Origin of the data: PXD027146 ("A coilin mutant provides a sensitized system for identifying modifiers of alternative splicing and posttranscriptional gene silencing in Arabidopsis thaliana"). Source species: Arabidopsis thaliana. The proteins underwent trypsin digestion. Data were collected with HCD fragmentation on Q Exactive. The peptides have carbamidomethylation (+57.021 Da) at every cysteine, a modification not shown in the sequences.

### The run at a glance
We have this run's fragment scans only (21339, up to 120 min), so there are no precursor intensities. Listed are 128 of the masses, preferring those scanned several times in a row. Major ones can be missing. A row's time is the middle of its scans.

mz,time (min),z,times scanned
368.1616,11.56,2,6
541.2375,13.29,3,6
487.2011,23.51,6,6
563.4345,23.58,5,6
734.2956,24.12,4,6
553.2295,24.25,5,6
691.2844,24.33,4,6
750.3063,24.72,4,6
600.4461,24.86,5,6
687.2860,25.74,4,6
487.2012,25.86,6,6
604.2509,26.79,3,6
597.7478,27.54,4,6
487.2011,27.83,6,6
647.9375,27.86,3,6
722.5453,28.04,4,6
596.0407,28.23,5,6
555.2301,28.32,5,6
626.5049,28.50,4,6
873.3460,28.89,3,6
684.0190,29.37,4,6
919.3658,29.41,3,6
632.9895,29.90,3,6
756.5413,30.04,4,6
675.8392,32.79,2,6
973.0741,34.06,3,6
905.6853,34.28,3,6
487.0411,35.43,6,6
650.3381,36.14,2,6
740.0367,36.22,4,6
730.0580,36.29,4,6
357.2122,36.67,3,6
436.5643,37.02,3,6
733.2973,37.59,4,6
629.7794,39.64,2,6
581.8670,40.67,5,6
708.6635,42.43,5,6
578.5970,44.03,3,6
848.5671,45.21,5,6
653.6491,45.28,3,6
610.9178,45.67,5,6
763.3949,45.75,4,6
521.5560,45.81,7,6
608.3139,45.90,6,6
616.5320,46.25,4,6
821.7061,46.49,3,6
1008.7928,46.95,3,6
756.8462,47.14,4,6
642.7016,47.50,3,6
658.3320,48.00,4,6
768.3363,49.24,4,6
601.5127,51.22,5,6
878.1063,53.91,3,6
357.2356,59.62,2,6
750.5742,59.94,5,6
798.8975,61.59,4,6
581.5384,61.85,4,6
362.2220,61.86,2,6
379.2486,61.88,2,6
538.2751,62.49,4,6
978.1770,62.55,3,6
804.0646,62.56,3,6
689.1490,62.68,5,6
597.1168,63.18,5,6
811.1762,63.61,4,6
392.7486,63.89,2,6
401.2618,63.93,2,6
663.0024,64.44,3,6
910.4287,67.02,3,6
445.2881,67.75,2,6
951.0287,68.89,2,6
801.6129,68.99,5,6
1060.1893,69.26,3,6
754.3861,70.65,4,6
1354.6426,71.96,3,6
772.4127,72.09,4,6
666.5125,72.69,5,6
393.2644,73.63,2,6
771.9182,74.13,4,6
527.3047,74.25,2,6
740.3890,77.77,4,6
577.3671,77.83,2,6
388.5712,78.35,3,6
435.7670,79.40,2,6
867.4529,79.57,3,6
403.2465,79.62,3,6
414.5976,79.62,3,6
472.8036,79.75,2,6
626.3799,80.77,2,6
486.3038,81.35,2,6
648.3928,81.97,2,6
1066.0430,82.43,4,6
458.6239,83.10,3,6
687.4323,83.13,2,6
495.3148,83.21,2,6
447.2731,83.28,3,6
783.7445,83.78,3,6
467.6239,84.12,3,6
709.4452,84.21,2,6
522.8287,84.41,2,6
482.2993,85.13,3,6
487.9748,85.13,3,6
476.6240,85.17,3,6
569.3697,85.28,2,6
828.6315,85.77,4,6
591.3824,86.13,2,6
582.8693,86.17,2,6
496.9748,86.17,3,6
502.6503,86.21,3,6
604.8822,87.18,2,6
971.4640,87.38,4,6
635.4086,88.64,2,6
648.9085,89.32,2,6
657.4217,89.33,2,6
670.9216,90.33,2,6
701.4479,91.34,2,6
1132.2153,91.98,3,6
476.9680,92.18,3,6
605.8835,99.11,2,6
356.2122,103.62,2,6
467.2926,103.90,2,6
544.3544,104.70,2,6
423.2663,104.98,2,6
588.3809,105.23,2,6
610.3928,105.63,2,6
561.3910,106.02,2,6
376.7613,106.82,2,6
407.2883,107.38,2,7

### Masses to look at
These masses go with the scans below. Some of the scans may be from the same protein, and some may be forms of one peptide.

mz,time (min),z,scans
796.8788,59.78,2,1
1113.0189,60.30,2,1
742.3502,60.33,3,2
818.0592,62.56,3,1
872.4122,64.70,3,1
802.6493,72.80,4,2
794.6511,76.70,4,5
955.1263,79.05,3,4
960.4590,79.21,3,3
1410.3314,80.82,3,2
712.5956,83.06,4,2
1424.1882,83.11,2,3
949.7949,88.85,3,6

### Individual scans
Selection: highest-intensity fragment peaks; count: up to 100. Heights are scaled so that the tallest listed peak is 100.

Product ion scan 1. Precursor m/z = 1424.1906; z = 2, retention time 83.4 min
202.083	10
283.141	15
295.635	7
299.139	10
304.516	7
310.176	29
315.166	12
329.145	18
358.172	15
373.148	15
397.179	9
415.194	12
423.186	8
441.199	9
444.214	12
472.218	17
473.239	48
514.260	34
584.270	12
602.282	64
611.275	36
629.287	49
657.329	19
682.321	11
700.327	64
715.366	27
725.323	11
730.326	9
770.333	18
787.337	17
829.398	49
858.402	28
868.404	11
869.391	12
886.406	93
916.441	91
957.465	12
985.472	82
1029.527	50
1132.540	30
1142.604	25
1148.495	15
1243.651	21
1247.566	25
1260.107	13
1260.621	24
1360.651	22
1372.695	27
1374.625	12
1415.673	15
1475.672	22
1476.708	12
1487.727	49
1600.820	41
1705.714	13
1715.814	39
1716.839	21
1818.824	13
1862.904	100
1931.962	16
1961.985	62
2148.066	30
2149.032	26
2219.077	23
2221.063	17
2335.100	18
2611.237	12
Candidate sequences:
  VGGDGKDAWVFDIDETLLSNIEYYK (0.99)
Protein: hypothetical protein (AT9943_LOCUS17021, A0A7G2F1H0)
Fragment annotation: 202.083 = int SN, 310.176 = y2, 315.166 = int KDA, 329.145 = b4, 358.172 = int GDGK, 373.148 = int DAW, 472.218 = int DAWV, 473.239 = y3, 514.260 = b6, 584.270 = y4-H2O, 602.282 = y4, 611.275 = b7-H2O, 629.287 = b7, 682.321 = b8-H2O, 700.327 = b8, 715.366 = y5, 829.398 = y6, 868.404 = b9-H2O, 886.406 = b9, 916.441 = y7, 957.465 = b18-H2O^2, 985.472 = b10, 1029.527 = y8, 1132.540 = b11, 1142.604 = y9, 1243.651 = y10, 1247.566 = b12, 1260.107 = y21^2, 1360.651 = b13, 1372.695 = y11, 1415.673 = parent-NH3^2, 1475.672 = b14, 1487.727 = y12, 1600.820 = y13, 1715.814 = y14, 1862.904 = y15, 1931.962 = b18, 1961.985 = y16, 2148.066 = y17, 2219.077 = y18

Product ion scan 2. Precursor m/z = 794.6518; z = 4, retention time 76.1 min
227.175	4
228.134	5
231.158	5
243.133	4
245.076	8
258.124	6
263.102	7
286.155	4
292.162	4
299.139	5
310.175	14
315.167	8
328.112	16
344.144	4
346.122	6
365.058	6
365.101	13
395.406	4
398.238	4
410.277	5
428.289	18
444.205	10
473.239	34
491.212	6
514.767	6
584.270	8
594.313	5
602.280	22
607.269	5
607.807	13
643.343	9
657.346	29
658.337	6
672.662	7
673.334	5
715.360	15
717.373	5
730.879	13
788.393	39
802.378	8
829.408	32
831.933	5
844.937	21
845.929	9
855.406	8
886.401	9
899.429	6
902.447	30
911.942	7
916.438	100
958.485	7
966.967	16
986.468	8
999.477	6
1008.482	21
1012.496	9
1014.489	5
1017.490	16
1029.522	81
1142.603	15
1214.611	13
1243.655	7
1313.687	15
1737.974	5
Against scan 1, this peptide measures about 328.21 Da heavier. Shared peaks include that scan's y3, y4, y5, y6, y7, y8, y9 and y10. Moved by the same mass: scan 1's b4 to 657.346 (b7 here), b9 to 1214.611 (b12 here), b10 to 1313.687 (b13 here).
Candidate sequences:
  TVKVGGDGKDAWVFDIDETLLSNIEYYK (0.99)
Protein: hypothetical protein (AT9943_LOCUS17021, A0A7G2F1H0)
Fragment annotation: 227.175 = int LL, 228.134 = int NI, 243.133 = int IE, 245.076 = int DE, 258.124 = int AW, 263.102 = int FD, 286.155 = int WV, 292.162 = y2-H2O, 310.175 = y2, 315.167 = int KDA, 328.112 = int DET-H2O, 344.144 = int DID, 346.122 = int DET, 410.277 = b4-H2O, 428.289 = b4, 444.205 = int SNIE, 473.239 = y3, 491.212 = int FDID, 514.767 = b11^2, 584.270 = y4-H2O, 602.280 = y4, 607.807 = b12^2, 657.346 = b7, 715.360 = y5, 730.879 = b14^2, 788.393 = b15^2, 829.408 = y6, 844.937 = b16^2, 902.447 = b17^2, 916.438 = y7, 966.967 = b18^2, 1008.482 = b19-H2O^2, 1012.496 = y8-NH3, 1017.490 = b19^2, 1029.522 = y8, 1142.603 = y9, 1214.611 = b12, 1243.655 = y10, 1313.687 = b13

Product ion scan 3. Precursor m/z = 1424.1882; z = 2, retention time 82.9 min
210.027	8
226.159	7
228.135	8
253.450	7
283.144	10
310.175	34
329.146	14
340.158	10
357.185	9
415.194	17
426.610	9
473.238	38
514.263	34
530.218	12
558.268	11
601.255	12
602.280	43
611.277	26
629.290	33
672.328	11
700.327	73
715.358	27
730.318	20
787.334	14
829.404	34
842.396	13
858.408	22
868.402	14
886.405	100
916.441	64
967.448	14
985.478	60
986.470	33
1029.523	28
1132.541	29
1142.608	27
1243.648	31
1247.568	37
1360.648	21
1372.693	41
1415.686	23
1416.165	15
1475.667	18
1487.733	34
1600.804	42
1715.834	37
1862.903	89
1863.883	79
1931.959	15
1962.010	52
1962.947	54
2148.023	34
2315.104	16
Same precursor as scan 1. Recurring here: scan 1's y9, y10, y11, y12, y13, y14, y15 and y17.
Candidate sequences:
  VGGDGKDAWVFDIDETLLSNIEYYK (0.99)
Protein: hypothetical protein (AT9943_LOCUS17021, A0A7G2F1H0)
Fragment annotation: 228.135 = int NI, 310.175 = y2, 329.146 = b4, 473.238 = y3, 514.263 = b6, 602.280 = y4, 611.277 = b7-H2O, 629.290 = b7, 672.328 = b13-NH3^2, 700.327 = b8, 715.358 = y5, 829.404 = y6, 858.408 = y14^2, 868.402 = b9-H2O, 886.405 = b9, 916.441 = y7, 967.448 = b10-H2O, 985.478 = b10, 1029.523 = y8, 1132.541 = b11, 1142.608 = y9, 1243.648 = y10, 1247.568 = b12, 1360.648 = b13, 1372.693 = y11, 1415.686 = parent-NH3^2, 1475.667 = b14, 1487.733 = y12, 1600.804 = y13, 1715.834 = y14, 1862.903 = y15, 1931.959 = b18, 2148.023 = y17

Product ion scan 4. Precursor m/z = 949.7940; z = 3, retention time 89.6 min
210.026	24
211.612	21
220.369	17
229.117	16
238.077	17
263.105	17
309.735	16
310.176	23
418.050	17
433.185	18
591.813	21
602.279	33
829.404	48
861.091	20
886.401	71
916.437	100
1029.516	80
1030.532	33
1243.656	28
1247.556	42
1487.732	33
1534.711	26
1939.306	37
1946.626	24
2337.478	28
The same neutral mass as scan 3, at another charge, but 7 min later. The peaks in common include scan 3's b12, y2, y4, y6, y7, y8, y10 and y12.
Candidate sequences:
  VGGDGKDAWVFDIDETLLSNIEYYK (0.90)
Protein: hypothetical protein (AT9943_LOCUS17021, A0A7G2F1H0)
Fragment annotation: 229.117 = int DI, 310.176 = y2, 602.279 = y4, 829.404 = y6, 886.401 = b9, 916.437 = y7, 1029.516 = y8, 1243.656 = y10, 1247.556 = b12, 1487.732 = y12

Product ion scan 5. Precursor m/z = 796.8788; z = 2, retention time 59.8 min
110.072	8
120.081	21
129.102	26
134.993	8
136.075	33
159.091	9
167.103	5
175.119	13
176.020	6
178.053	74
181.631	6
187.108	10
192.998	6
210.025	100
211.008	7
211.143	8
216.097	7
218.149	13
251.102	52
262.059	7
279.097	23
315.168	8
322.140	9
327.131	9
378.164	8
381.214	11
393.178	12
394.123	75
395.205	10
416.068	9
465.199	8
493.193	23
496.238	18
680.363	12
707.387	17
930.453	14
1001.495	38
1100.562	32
Candidate sequences:
  DYDVVASYAIDYAK (0.99)
Protein: hypothetical protein (AT9943_LOCUS17021, A0A7G2F1H0)
Fragment annotation: 129.102 = y1-H2O, 136.075 = immonium Y, 218.149 = y2, 251.102 = a2, 279.097 = b2, 322.140 = int ASY, 378.164 = int YDV, 381.214 = y3, 393.178 = int ASYA, 394.123 = b3, 465.199 = a4, 493.193 = b4, 496.238 = y4, 680.363 = y6, 930.453 = y8, 1001.495 = y9, 1100.562 = y10

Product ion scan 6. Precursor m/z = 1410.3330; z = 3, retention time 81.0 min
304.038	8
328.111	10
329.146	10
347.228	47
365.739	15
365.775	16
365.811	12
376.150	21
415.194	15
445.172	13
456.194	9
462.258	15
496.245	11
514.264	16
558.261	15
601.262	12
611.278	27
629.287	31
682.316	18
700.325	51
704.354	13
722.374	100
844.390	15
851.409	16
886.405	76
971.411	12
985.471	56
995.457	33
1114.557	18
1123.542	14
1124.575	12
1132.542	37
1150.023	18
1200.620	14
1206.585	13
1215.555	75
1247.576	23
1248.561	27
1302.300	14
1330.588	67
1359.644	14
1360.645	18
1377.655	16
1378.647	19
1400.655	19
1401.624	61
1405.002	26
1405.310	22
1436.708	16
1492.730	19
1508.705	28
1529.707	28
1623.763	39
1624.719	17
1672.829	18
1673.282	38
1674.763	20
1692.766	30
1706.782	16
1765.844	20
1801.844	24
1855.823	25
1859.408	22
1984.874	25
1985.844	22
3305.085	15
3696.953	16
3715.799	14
Relative to scan 1, the neutral mass is about 1381.61 Da heavier. The peaks in common include that scan's b6, b7, b8, b9, b10, b11, b12 and b13.
Candidate sequences:
  VGGDGKDAWVFDIDETLLSNIEYYKANGYGSEPYDSIK (0.90)
Protein: hypothetical protein (AT9943_LOCUS17021, A0A7G2F1H0)
Fragment annotation: 329.146 = b4, 347.228 = y3, 376.150 = int PYD, 462.258 = y4, 496.245 = b6-H2O, 514.264 = b6, 558.261 = b11-NH3^2, 611.278 = b7-H2O, 629.287 = b7, 682.316 = b8-H2O, 700.325 = b8, 704.354 = y6-H2O, 722.374 = y6, 844.390 = b16-H2O^2, 851.409 = y7, 886.405 = b9, 985.471 = b10, 995.457 = y9, 1114.557 = b21-H2O^2, 1123.542 = b21^2, 1132.542 = b11, 1215.555 = y11, 1247.576 = b12, 1360.645 = b13, 1377.655 = y24^2, 1400.655 = y13, 1674.763 = y15-NH3, 1801.844 = b17-NH3, 3715.799 = y32

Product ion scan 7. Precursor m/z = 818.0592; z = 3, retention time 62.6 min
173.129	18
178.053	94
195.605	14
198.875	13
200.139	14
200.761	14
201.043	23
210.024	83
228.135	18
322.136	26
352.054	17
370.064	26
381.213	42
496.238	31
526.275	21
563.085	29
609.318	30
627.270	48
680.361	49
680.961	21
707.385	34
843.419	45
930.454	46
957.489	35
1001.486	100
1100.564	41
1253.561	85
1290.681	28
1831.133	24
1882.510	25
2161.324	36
Against scan 5, the neutral mass is about 859.41 Da heavier. Recurring here: that scan's y3, y4, y6, y8, y9 and y10. Moved by the same mass: scan 5's b3 to 1253.561 (b11 here).
Candidate sequences:
  INGGQFDKDYDVVASYAIDYAK (0.90)
Protein: hypothetical protein (AT9943_LOCUS17021, A0A7G2F1H0)
Fragment annotation: 200.139 = a2, 228.135 = b2, 322.136 = int ASY, 381.213 = y3, 496.238 = y4, 609.318 = y5, 627.270 = b11^2, 680.361 = y6, 843.419 = y7, 930.454 = y8, 1001.486 = y9, 1100.564 = y10, 1253.561 = b11

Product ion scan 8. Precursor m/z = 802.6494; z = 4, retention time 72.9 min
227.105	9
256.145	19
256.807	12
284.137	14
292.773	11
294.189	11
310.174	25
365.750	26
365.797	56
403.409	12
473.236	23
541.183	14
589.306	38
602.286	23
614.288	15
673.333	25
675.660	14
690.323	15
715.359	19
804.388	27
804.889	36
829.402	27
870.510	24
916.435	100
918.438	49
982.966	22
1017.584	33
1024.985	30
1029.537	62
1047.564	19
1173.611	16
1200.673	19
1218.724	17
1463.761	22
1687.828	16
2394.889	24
Candidate sequences:
  TVKVGGDGKDAW[Dioxidation]VFDIDETLLSNIEYYK (0.35)
Protein: hypothetical protein (AT9943_LOCUS17021, A0A7G2F1H0), if the peptide is right
Fragment annotation: 310.174 = y2, 473.236 = y3, 602.286 = y4, 673.333 = b13^2, 715.359 = y5, 804.388 = b15^2, 804.889 = b15^2 isotope, 829.402 = y6, 916.435 = y7, 918.438 = b17^2, 982.966 = b18^2, 1024.985 = b19-NH3^2, 1029.537 = y8

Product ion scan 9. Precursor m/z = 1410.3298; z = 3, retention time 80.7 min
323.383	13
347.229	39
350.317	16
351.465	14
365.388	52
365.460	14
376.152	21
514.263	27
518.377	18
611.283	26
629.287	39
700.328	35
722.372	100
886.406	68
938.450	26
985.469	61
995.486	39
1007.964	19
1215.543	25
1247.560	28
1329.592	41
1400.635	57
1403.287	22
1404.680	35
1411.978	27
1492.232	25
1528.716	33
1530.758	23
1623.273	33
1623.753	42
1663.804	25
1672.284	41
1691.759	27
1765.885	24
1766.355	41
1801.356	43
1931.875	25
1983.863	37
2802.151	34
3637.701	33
The same precursor as scan 6 and at about the same time. Recurring here: scan 6's b8, b9, b10, b12, y3, y6, y11 and y13.
Candidate sequences:
  VGGDGKDAWVFDIDETLLSNIEYYKANGYGSEPYDSIK (0.90)
Protein: hypothetical protein (AT9943_LOCUS17021, A0A7G2F1H0)
Fragment annotation: 347.229 = y3, 376.152 = int PYD, 514.263 = b6, 611.283 = b7-H2O, 629.287 = b7, 700.328 = b8, 722.372 = y6, 886.406 = b9, 938.450 = y8, 985.469 = b10, 995.486 = y9, 1215.543 = y11, 1247.560 = b12, 1329.592 = y12, 1400.635 = y13, 1404.680 = parent-NH3^3, 1528.716 = y14, 1663.804 = y29-NH3^2, 1672.284 = y29^2, 1691.759 = y15, 1983.863 = y17

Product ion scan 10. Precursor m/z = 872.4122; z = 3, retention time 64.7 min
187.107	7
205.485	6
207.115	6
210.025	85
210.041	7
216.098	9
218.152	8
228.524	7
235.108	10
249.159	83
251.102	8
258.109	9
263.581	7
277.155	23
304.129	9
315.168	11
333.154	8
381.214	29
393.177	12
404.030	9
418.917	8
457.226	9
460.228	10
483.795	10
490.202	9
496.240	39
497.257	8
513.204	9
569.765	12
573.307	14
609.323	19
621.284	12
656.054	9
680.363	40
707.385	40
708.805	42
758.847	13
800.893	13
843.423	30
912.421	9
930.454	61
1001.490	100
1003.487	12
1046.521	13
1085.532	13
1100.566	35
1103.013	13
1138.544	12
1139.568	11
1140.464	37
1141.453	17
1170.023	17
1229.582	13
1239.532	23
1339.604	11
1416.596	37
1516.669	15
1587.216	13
Compared with scan 7, the neutral mass is about 163.06 Da heavier. Shared peaks include that scan's y3, y4, y5, y6, y7, y8, y9 and y10. Shifted by that mass, divided by the ion's charge: that scan's b11 to 1416.596 (b12 here), b11^2 to 708.805 (b12^2 here).
Candidate sequences:
  YINGGQFDKDYDVVASYAIDYAK (0.99)
Protein: hypothetical protein (AT9943_LOCUS17021, A0A7G2F1H0)
Fragment annotation: 218.152 = y2, 235.108 = int YA, 249.159 = a2, 251.102 = int SY, 277.155 = b2, 333.154 = int GQF, 381.214 = y3, 393.177 = int ASYA, 457.226 = y8-NH3^2, 496.240 = y4, 569.765 = b10^2, 609.323 = y5, 680.363 = y6, 708.805 = b12^2, 843.423 = y7, 930.454 = y8, 1001.490 = y9, 1100.566 = y10, 1170.023 = y21^2, 1416.596 = b12

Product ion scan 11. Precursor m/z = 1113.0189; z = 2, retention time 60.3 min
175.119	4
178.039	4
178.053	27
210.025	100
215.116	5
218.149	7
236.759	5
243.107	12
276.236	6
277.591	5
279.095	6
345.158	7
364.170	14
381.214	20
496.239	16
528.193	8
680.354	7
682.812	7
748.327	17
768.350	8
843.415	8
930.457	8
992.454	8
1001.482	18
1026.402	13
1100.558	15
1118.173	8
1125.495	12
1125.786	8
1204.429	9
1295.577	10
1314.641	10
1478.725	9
Relative to scan 7, the neutral mass is about 227.13 Da lighter. Recurring here: that scan's y3, y4, y6, y7, y8, y9 and y10.
Candidate sequences:
  GGQFDKDYDVVASYAIDYAK (0.99)
Protein: hypothetical protein (AT9943_LOCUS17021, A0A7G2F1H0)
Fragment annotation: 215.116 = a3, 218.149 = y2, 243.107 = b3, 279.095 = int DY, 381.214 = y3, 496.239 = y4, 680.354 = y6, 682.812 = b13-H2O^2, 748.327 = b7, 843.415 = y7, 930.457 = y8, 1001.482 = y9, 1026.402 = b9, 1100.558 = y10, 1125.495 = b10, 1295.577 = b12, 1314.641 = y12

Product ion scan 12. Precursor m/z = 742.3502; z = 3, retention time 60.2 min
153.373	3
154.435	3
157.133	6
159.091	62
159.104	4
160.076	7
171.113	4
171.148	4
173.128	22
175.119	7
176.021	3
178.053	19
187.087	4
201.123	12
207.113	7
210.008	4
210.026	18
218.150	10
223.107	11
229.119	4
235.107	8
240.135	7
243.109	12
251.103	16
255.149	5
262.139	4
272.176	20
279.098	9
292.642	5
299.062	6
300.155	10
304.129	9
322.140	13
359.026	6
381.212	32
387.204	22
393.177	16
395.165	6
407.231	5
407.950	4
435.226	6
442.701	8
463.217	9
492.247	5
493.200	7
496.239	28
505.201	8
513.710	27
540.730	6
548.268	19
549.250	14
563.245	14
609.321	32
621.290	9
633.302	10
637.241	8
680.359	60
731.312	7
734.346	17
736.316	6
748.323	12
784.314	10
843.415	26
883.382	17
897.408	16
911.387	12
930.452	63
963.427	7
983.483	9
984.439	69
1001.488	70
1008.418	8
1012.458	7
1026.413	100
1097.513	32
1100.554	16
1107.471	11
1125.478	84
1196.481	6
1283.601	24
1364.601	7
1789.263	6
The same neutral mass as scan 11, in a different charge state and at about the same time. The peaks in common include scan 11's y2, y3, y4, y6, y7, y8, y9 and y10.
Candidate sequences:
  GGQFDKDYDVVASYAIDYAK (0.99)
Protein: hypothetical protein (AT9943_LOCUS17021, A0A7G2F1H0)
Fragment annotation: 171.113 = int VA, 201.123 = y2-NH3, 207.113 = int YA-CO, 218.150 = y2, 223.107 = int SY-CO, 229.119 = int ID, 235.107 = int YA, 243.109 = b3, 251.103 = int SY, 279.098 = int DY, 300.155 = int AID, 304.129 = int ASY-H2O, 322.140 = int ASY, 381.212 = y3, 393.177 = int ASYA, 463.217 = int YAID, 492.247 = y9-H2O^2, 496.239 = y4, 505.201 = b5, 513.710 = b9^2, 563.245 = b10^2, 609.321 = y5, 633.302 = b6, 680.359 = y6, 748.323 = b7, 843.415 = y7, 911.387 = b8, 930.452 = y8, 983.483 = y9-H2O, 1001.488 = y9, 1026.413 = b9, 1100.554 = y10, 1107.471 = b10-H2O, 1125.478 = b10, 1364.601 = b13-H2O

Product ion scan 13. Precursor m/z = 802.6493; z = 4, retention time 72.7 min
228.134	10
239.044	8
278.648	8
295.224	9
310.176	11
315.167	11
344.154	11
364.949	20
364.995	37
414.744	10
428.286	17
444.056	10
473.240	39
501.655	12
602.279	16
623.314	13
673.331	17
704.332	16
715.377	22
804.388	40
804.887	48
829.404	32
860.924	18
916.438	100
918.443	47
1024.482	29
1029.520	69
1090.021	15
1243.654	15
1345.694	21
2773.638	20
Candidate sequences:
  TVKVGGDGKDAW[Dioxidation]VFDIDETLLSNIEYYK (0.35)
Protein: hypothetical protein (AT9943_LOCUS17021, A0A7G2F1H0), if the peptide is right
Fragment annotation: 228.134 = int NI, 310.176 = y2, 315.167 = int KDA, 428.286 = b4, 473.240 = y3, 602.279 = y4, 673.331 = b13^2, 715.377 = y5, 804.388 = b15^2, 804.887 = b15^2 isotope, 829.404 = y6, 860.924 = b16^2, 916.438 = y7, 918.443 = b17^2, 1024.482 = b19-H2O^2, 1029.520 = y8, 1090.021 = b20^2, 1243.654 = y10, 1345.694 = b13

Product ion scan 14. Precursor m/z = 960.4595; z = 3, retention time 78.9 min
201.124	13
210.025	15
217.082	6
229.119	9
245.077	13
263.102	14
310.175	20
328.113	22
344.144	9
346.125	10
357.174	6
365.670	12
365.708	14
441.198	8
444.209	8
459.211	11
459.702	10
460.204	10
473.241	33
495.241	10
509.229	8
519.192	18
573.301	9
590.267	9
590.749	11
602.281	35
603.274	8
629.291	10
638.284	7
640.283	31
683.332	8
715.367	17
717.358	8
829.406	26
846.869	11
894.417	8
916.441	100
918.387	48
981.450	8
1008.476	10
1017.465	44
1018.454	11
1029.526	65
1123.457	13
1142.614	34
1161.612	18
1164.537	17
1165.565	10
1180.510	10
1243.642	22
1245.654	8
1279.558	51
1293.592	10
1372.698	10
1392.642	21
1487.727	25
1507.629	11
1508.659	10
Compared with scan 1, the neutral mass is about 31.99 Da heavier. The peaks in common include scan 1's y5, y6, y7, y8, y9, y10, y11 and y12. Shifted by that mass: that scan's b9 to 918.387, b10 to 1017.465, b11 to 1164.537, b12 to 1279.558, b13 to 1392.642.
Candidate sequences:
  VGGDGKDAW[Dioxidation]VFDIDETLLSNIEYYK (0.85)
Protein: hypothetical protein (AT9943_LOCUS17021, A0A7G2F1H0)
Fragment annotation: 201.124 = int LS, 217.082 = int DE-CO, 229.119 = int DI, 245.077 = int DE, 263.102 = int FD, 310.175 = y2, 328.113 = int DET-H2O, 344.144 = int DID, 346.125 = int DET, 357.174 = int NIE, 444.209 = int SNIE, 459.211 = int IDET, 459.702 = b9^2, 460.204 = b9^2 isotope, 473.241 = y3, 509.229 = b10^2, 602.281 = y4, 629.291 = b7, 640.283 = b12^2, 715.367 = y5, 829.406 = y6, 916.441 = y7, 918.387 = b9, 1017.465 = b10, 1029.526 = y8, 1142.614 = y9, 1164.537 = b11, 1243.642 = y10, 1279.558 = b12, 1372.698 = y11, 1392.642 = b13, 1487.727 = y12

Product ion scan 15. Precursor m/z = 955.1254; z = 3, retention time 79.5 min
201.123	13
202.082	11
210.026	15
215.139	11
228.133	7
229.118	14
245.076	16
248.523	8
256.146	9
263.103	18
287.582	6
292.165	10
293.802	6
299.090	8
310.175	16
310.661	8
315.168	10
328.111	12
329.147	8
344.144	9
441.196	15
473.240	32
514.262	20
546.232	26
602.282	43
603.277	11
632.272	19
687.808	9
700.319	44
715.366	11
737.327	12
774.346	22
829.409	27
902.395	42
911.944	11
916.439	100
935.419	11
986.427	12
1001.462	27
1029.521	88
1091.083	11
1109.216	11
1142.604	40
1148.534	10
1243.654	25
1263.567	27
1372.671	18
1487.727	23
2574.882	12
Relative to scan 1, this peptide measures about 15.99 Da heavier. Shared peaks include that scan's y4, y5, y6, y7, y8, y9, y10 and y12. Shifted by that mass: that scan's b9 to 902.395, b10 to 1001.462, b11 to 1148.534, b12 to 1263.567.
Candidate sequences:
  VGGDGKDAW[Oxidation]VFDIDETLLSNIEYYK (0.90)
Protein: hypothetical protein (AT9943_LOCUS17021, A0A7G2F1H0)
Fragment annotation: 201.123 = int LS, 202.082 = int SN, 215.139 = int TL, 228.133 = int NI, 229.118 = int DI, 245.076 = int DE, 263.103 = int FD, 292.165 = y2-H2O, 310.175 = y2, 315.168 = int KDA, 329.147 = b4, 344.144 = int DID, 473.240 = y3, 514.262 = b6, 602.282 = y4, 700.319 = b8, 715.366 = y5, 737.327 = b14-H2O^2, 829.409 = y6, 902.395 = b9, 916.439 = y7, 1001.462 = b10, 1029.521 = y8, 1142.604 = y9, 1148.534 = b11, 1243.654 = y10, 1263.567 = b12, 1487.727 = y12

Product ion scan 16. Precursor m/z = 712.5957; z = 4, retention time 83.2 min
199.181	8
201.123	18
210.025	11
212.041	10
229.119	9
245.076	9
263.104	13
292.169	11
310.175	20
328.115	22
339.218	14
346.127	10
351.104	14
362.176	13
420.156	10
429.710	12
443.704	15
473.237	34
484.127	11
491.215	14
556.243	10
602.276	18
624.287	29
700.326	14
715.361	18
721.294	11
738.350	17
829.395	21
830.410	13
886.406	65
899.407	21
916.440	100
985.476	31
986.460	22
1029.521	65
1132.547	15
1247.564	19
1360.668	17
The same neutral mass as scan 4, at another charge, but 6 min earlier. Shared peaks include that scan's b9, b12, y2, y4, y6, y7 and y8.
Candidate sequences:
  VGGDGKDAWVFDIDETLLSNIEYYK (0.99)
Protein: hypothetical protein (AT9943_LOCUS17021, A0A7G2F1H0)
Fragment annotation: 201.123 = int LS, 229.119 = int DI, 245.076 = int DE, 263.104 = int FD, 310.175 = y2, 443.704 = b9^2, 473.237 = y3, 491.215 = int FDID, 602.276 = y4, 624.287 = b12^2, 700.326 = b8, 715.361 = y5, 738.350 = b14^2, 829.395 = y6, 886.406 = b9, 899.407 = y7-NH3, 916.440 = y7, 985.476 = b10, 1029.521 = y8, 1132.547 = b11, 1247.564 = b12, 1360.668 = b13

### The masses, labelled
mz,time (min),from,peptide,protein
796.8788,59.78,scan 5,DYDVVASYAIDYAK,hypothetical protein (A0A7G2F1H0)
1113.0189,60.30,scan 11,GGQFDKDYDVVASYAIDYAK,hypothetical protein (A0A7G2F1H0)
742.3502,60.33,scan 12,GGQFDKDYDVVASYAIDYAK,hypothetical protein (A0A7G2F1H0)
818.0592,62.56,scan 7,INGGQFDKDYDVVASYAIDYAK,hypothetical protein (A0A7G2F1H0)
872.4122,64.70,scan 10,YINGGQFDKDYDVVASYAIDYAK,hypothetical protein (A0A7G2F1H0)
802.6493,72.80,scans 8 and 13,TVKVGGDGKDAW[Dioxidation]VFDIDETLLSNIEYYK (only a guess),"hypothetical protein (A0A7G2F1H0), if the peptide is right"
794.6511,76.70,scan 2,TVKVGGDGKDAWVFDIDETLLSNIEYYK,hypothetical protein (A0A7G2F1H0)
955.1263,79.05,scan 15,VGGDGKDAW[Oxidation]VFDIDETLLSNIEYYK,hypothetical protein (A0A7G2F1H0)
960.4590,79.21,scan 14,VGGDGKDAW[Dioxidation]VFDIDETLLSNIEYYK,hypothetical protein (A0A7G2F1H0)
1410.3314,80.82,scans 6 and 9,VGGDGKDAWVFDIDETLLSNIEYYKANGYGSEPYDSIK,hypothetical protein (A0A7G2F1H0)
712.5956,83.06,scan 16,VGGDGKDAWVFDIDETLLSNIEYYK,hypothetical protein (A0A7G2F1H0)
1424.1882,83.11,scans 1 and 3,VGGDGKDAWVFDIDETLLSNIEYYK,hypothetical protein (A0A7G2F1H0)
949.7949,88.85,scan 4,VGGDGKDAWVFDIDETLLSNIEYYK,hypothetical protein (A0A7G2F1H0)

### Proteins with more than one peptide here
- Scans 1, 2, 3, 4, 5, 6, 7, 9, 10, 11, 12, 14, 15 and 16: 7 peptides of hypothetical protein (AT9943_LOCUS17021, A0A7G2F1H0). These scans cover residues 73-136 of its 501 residues. Scans 8 and 13 may belong here too.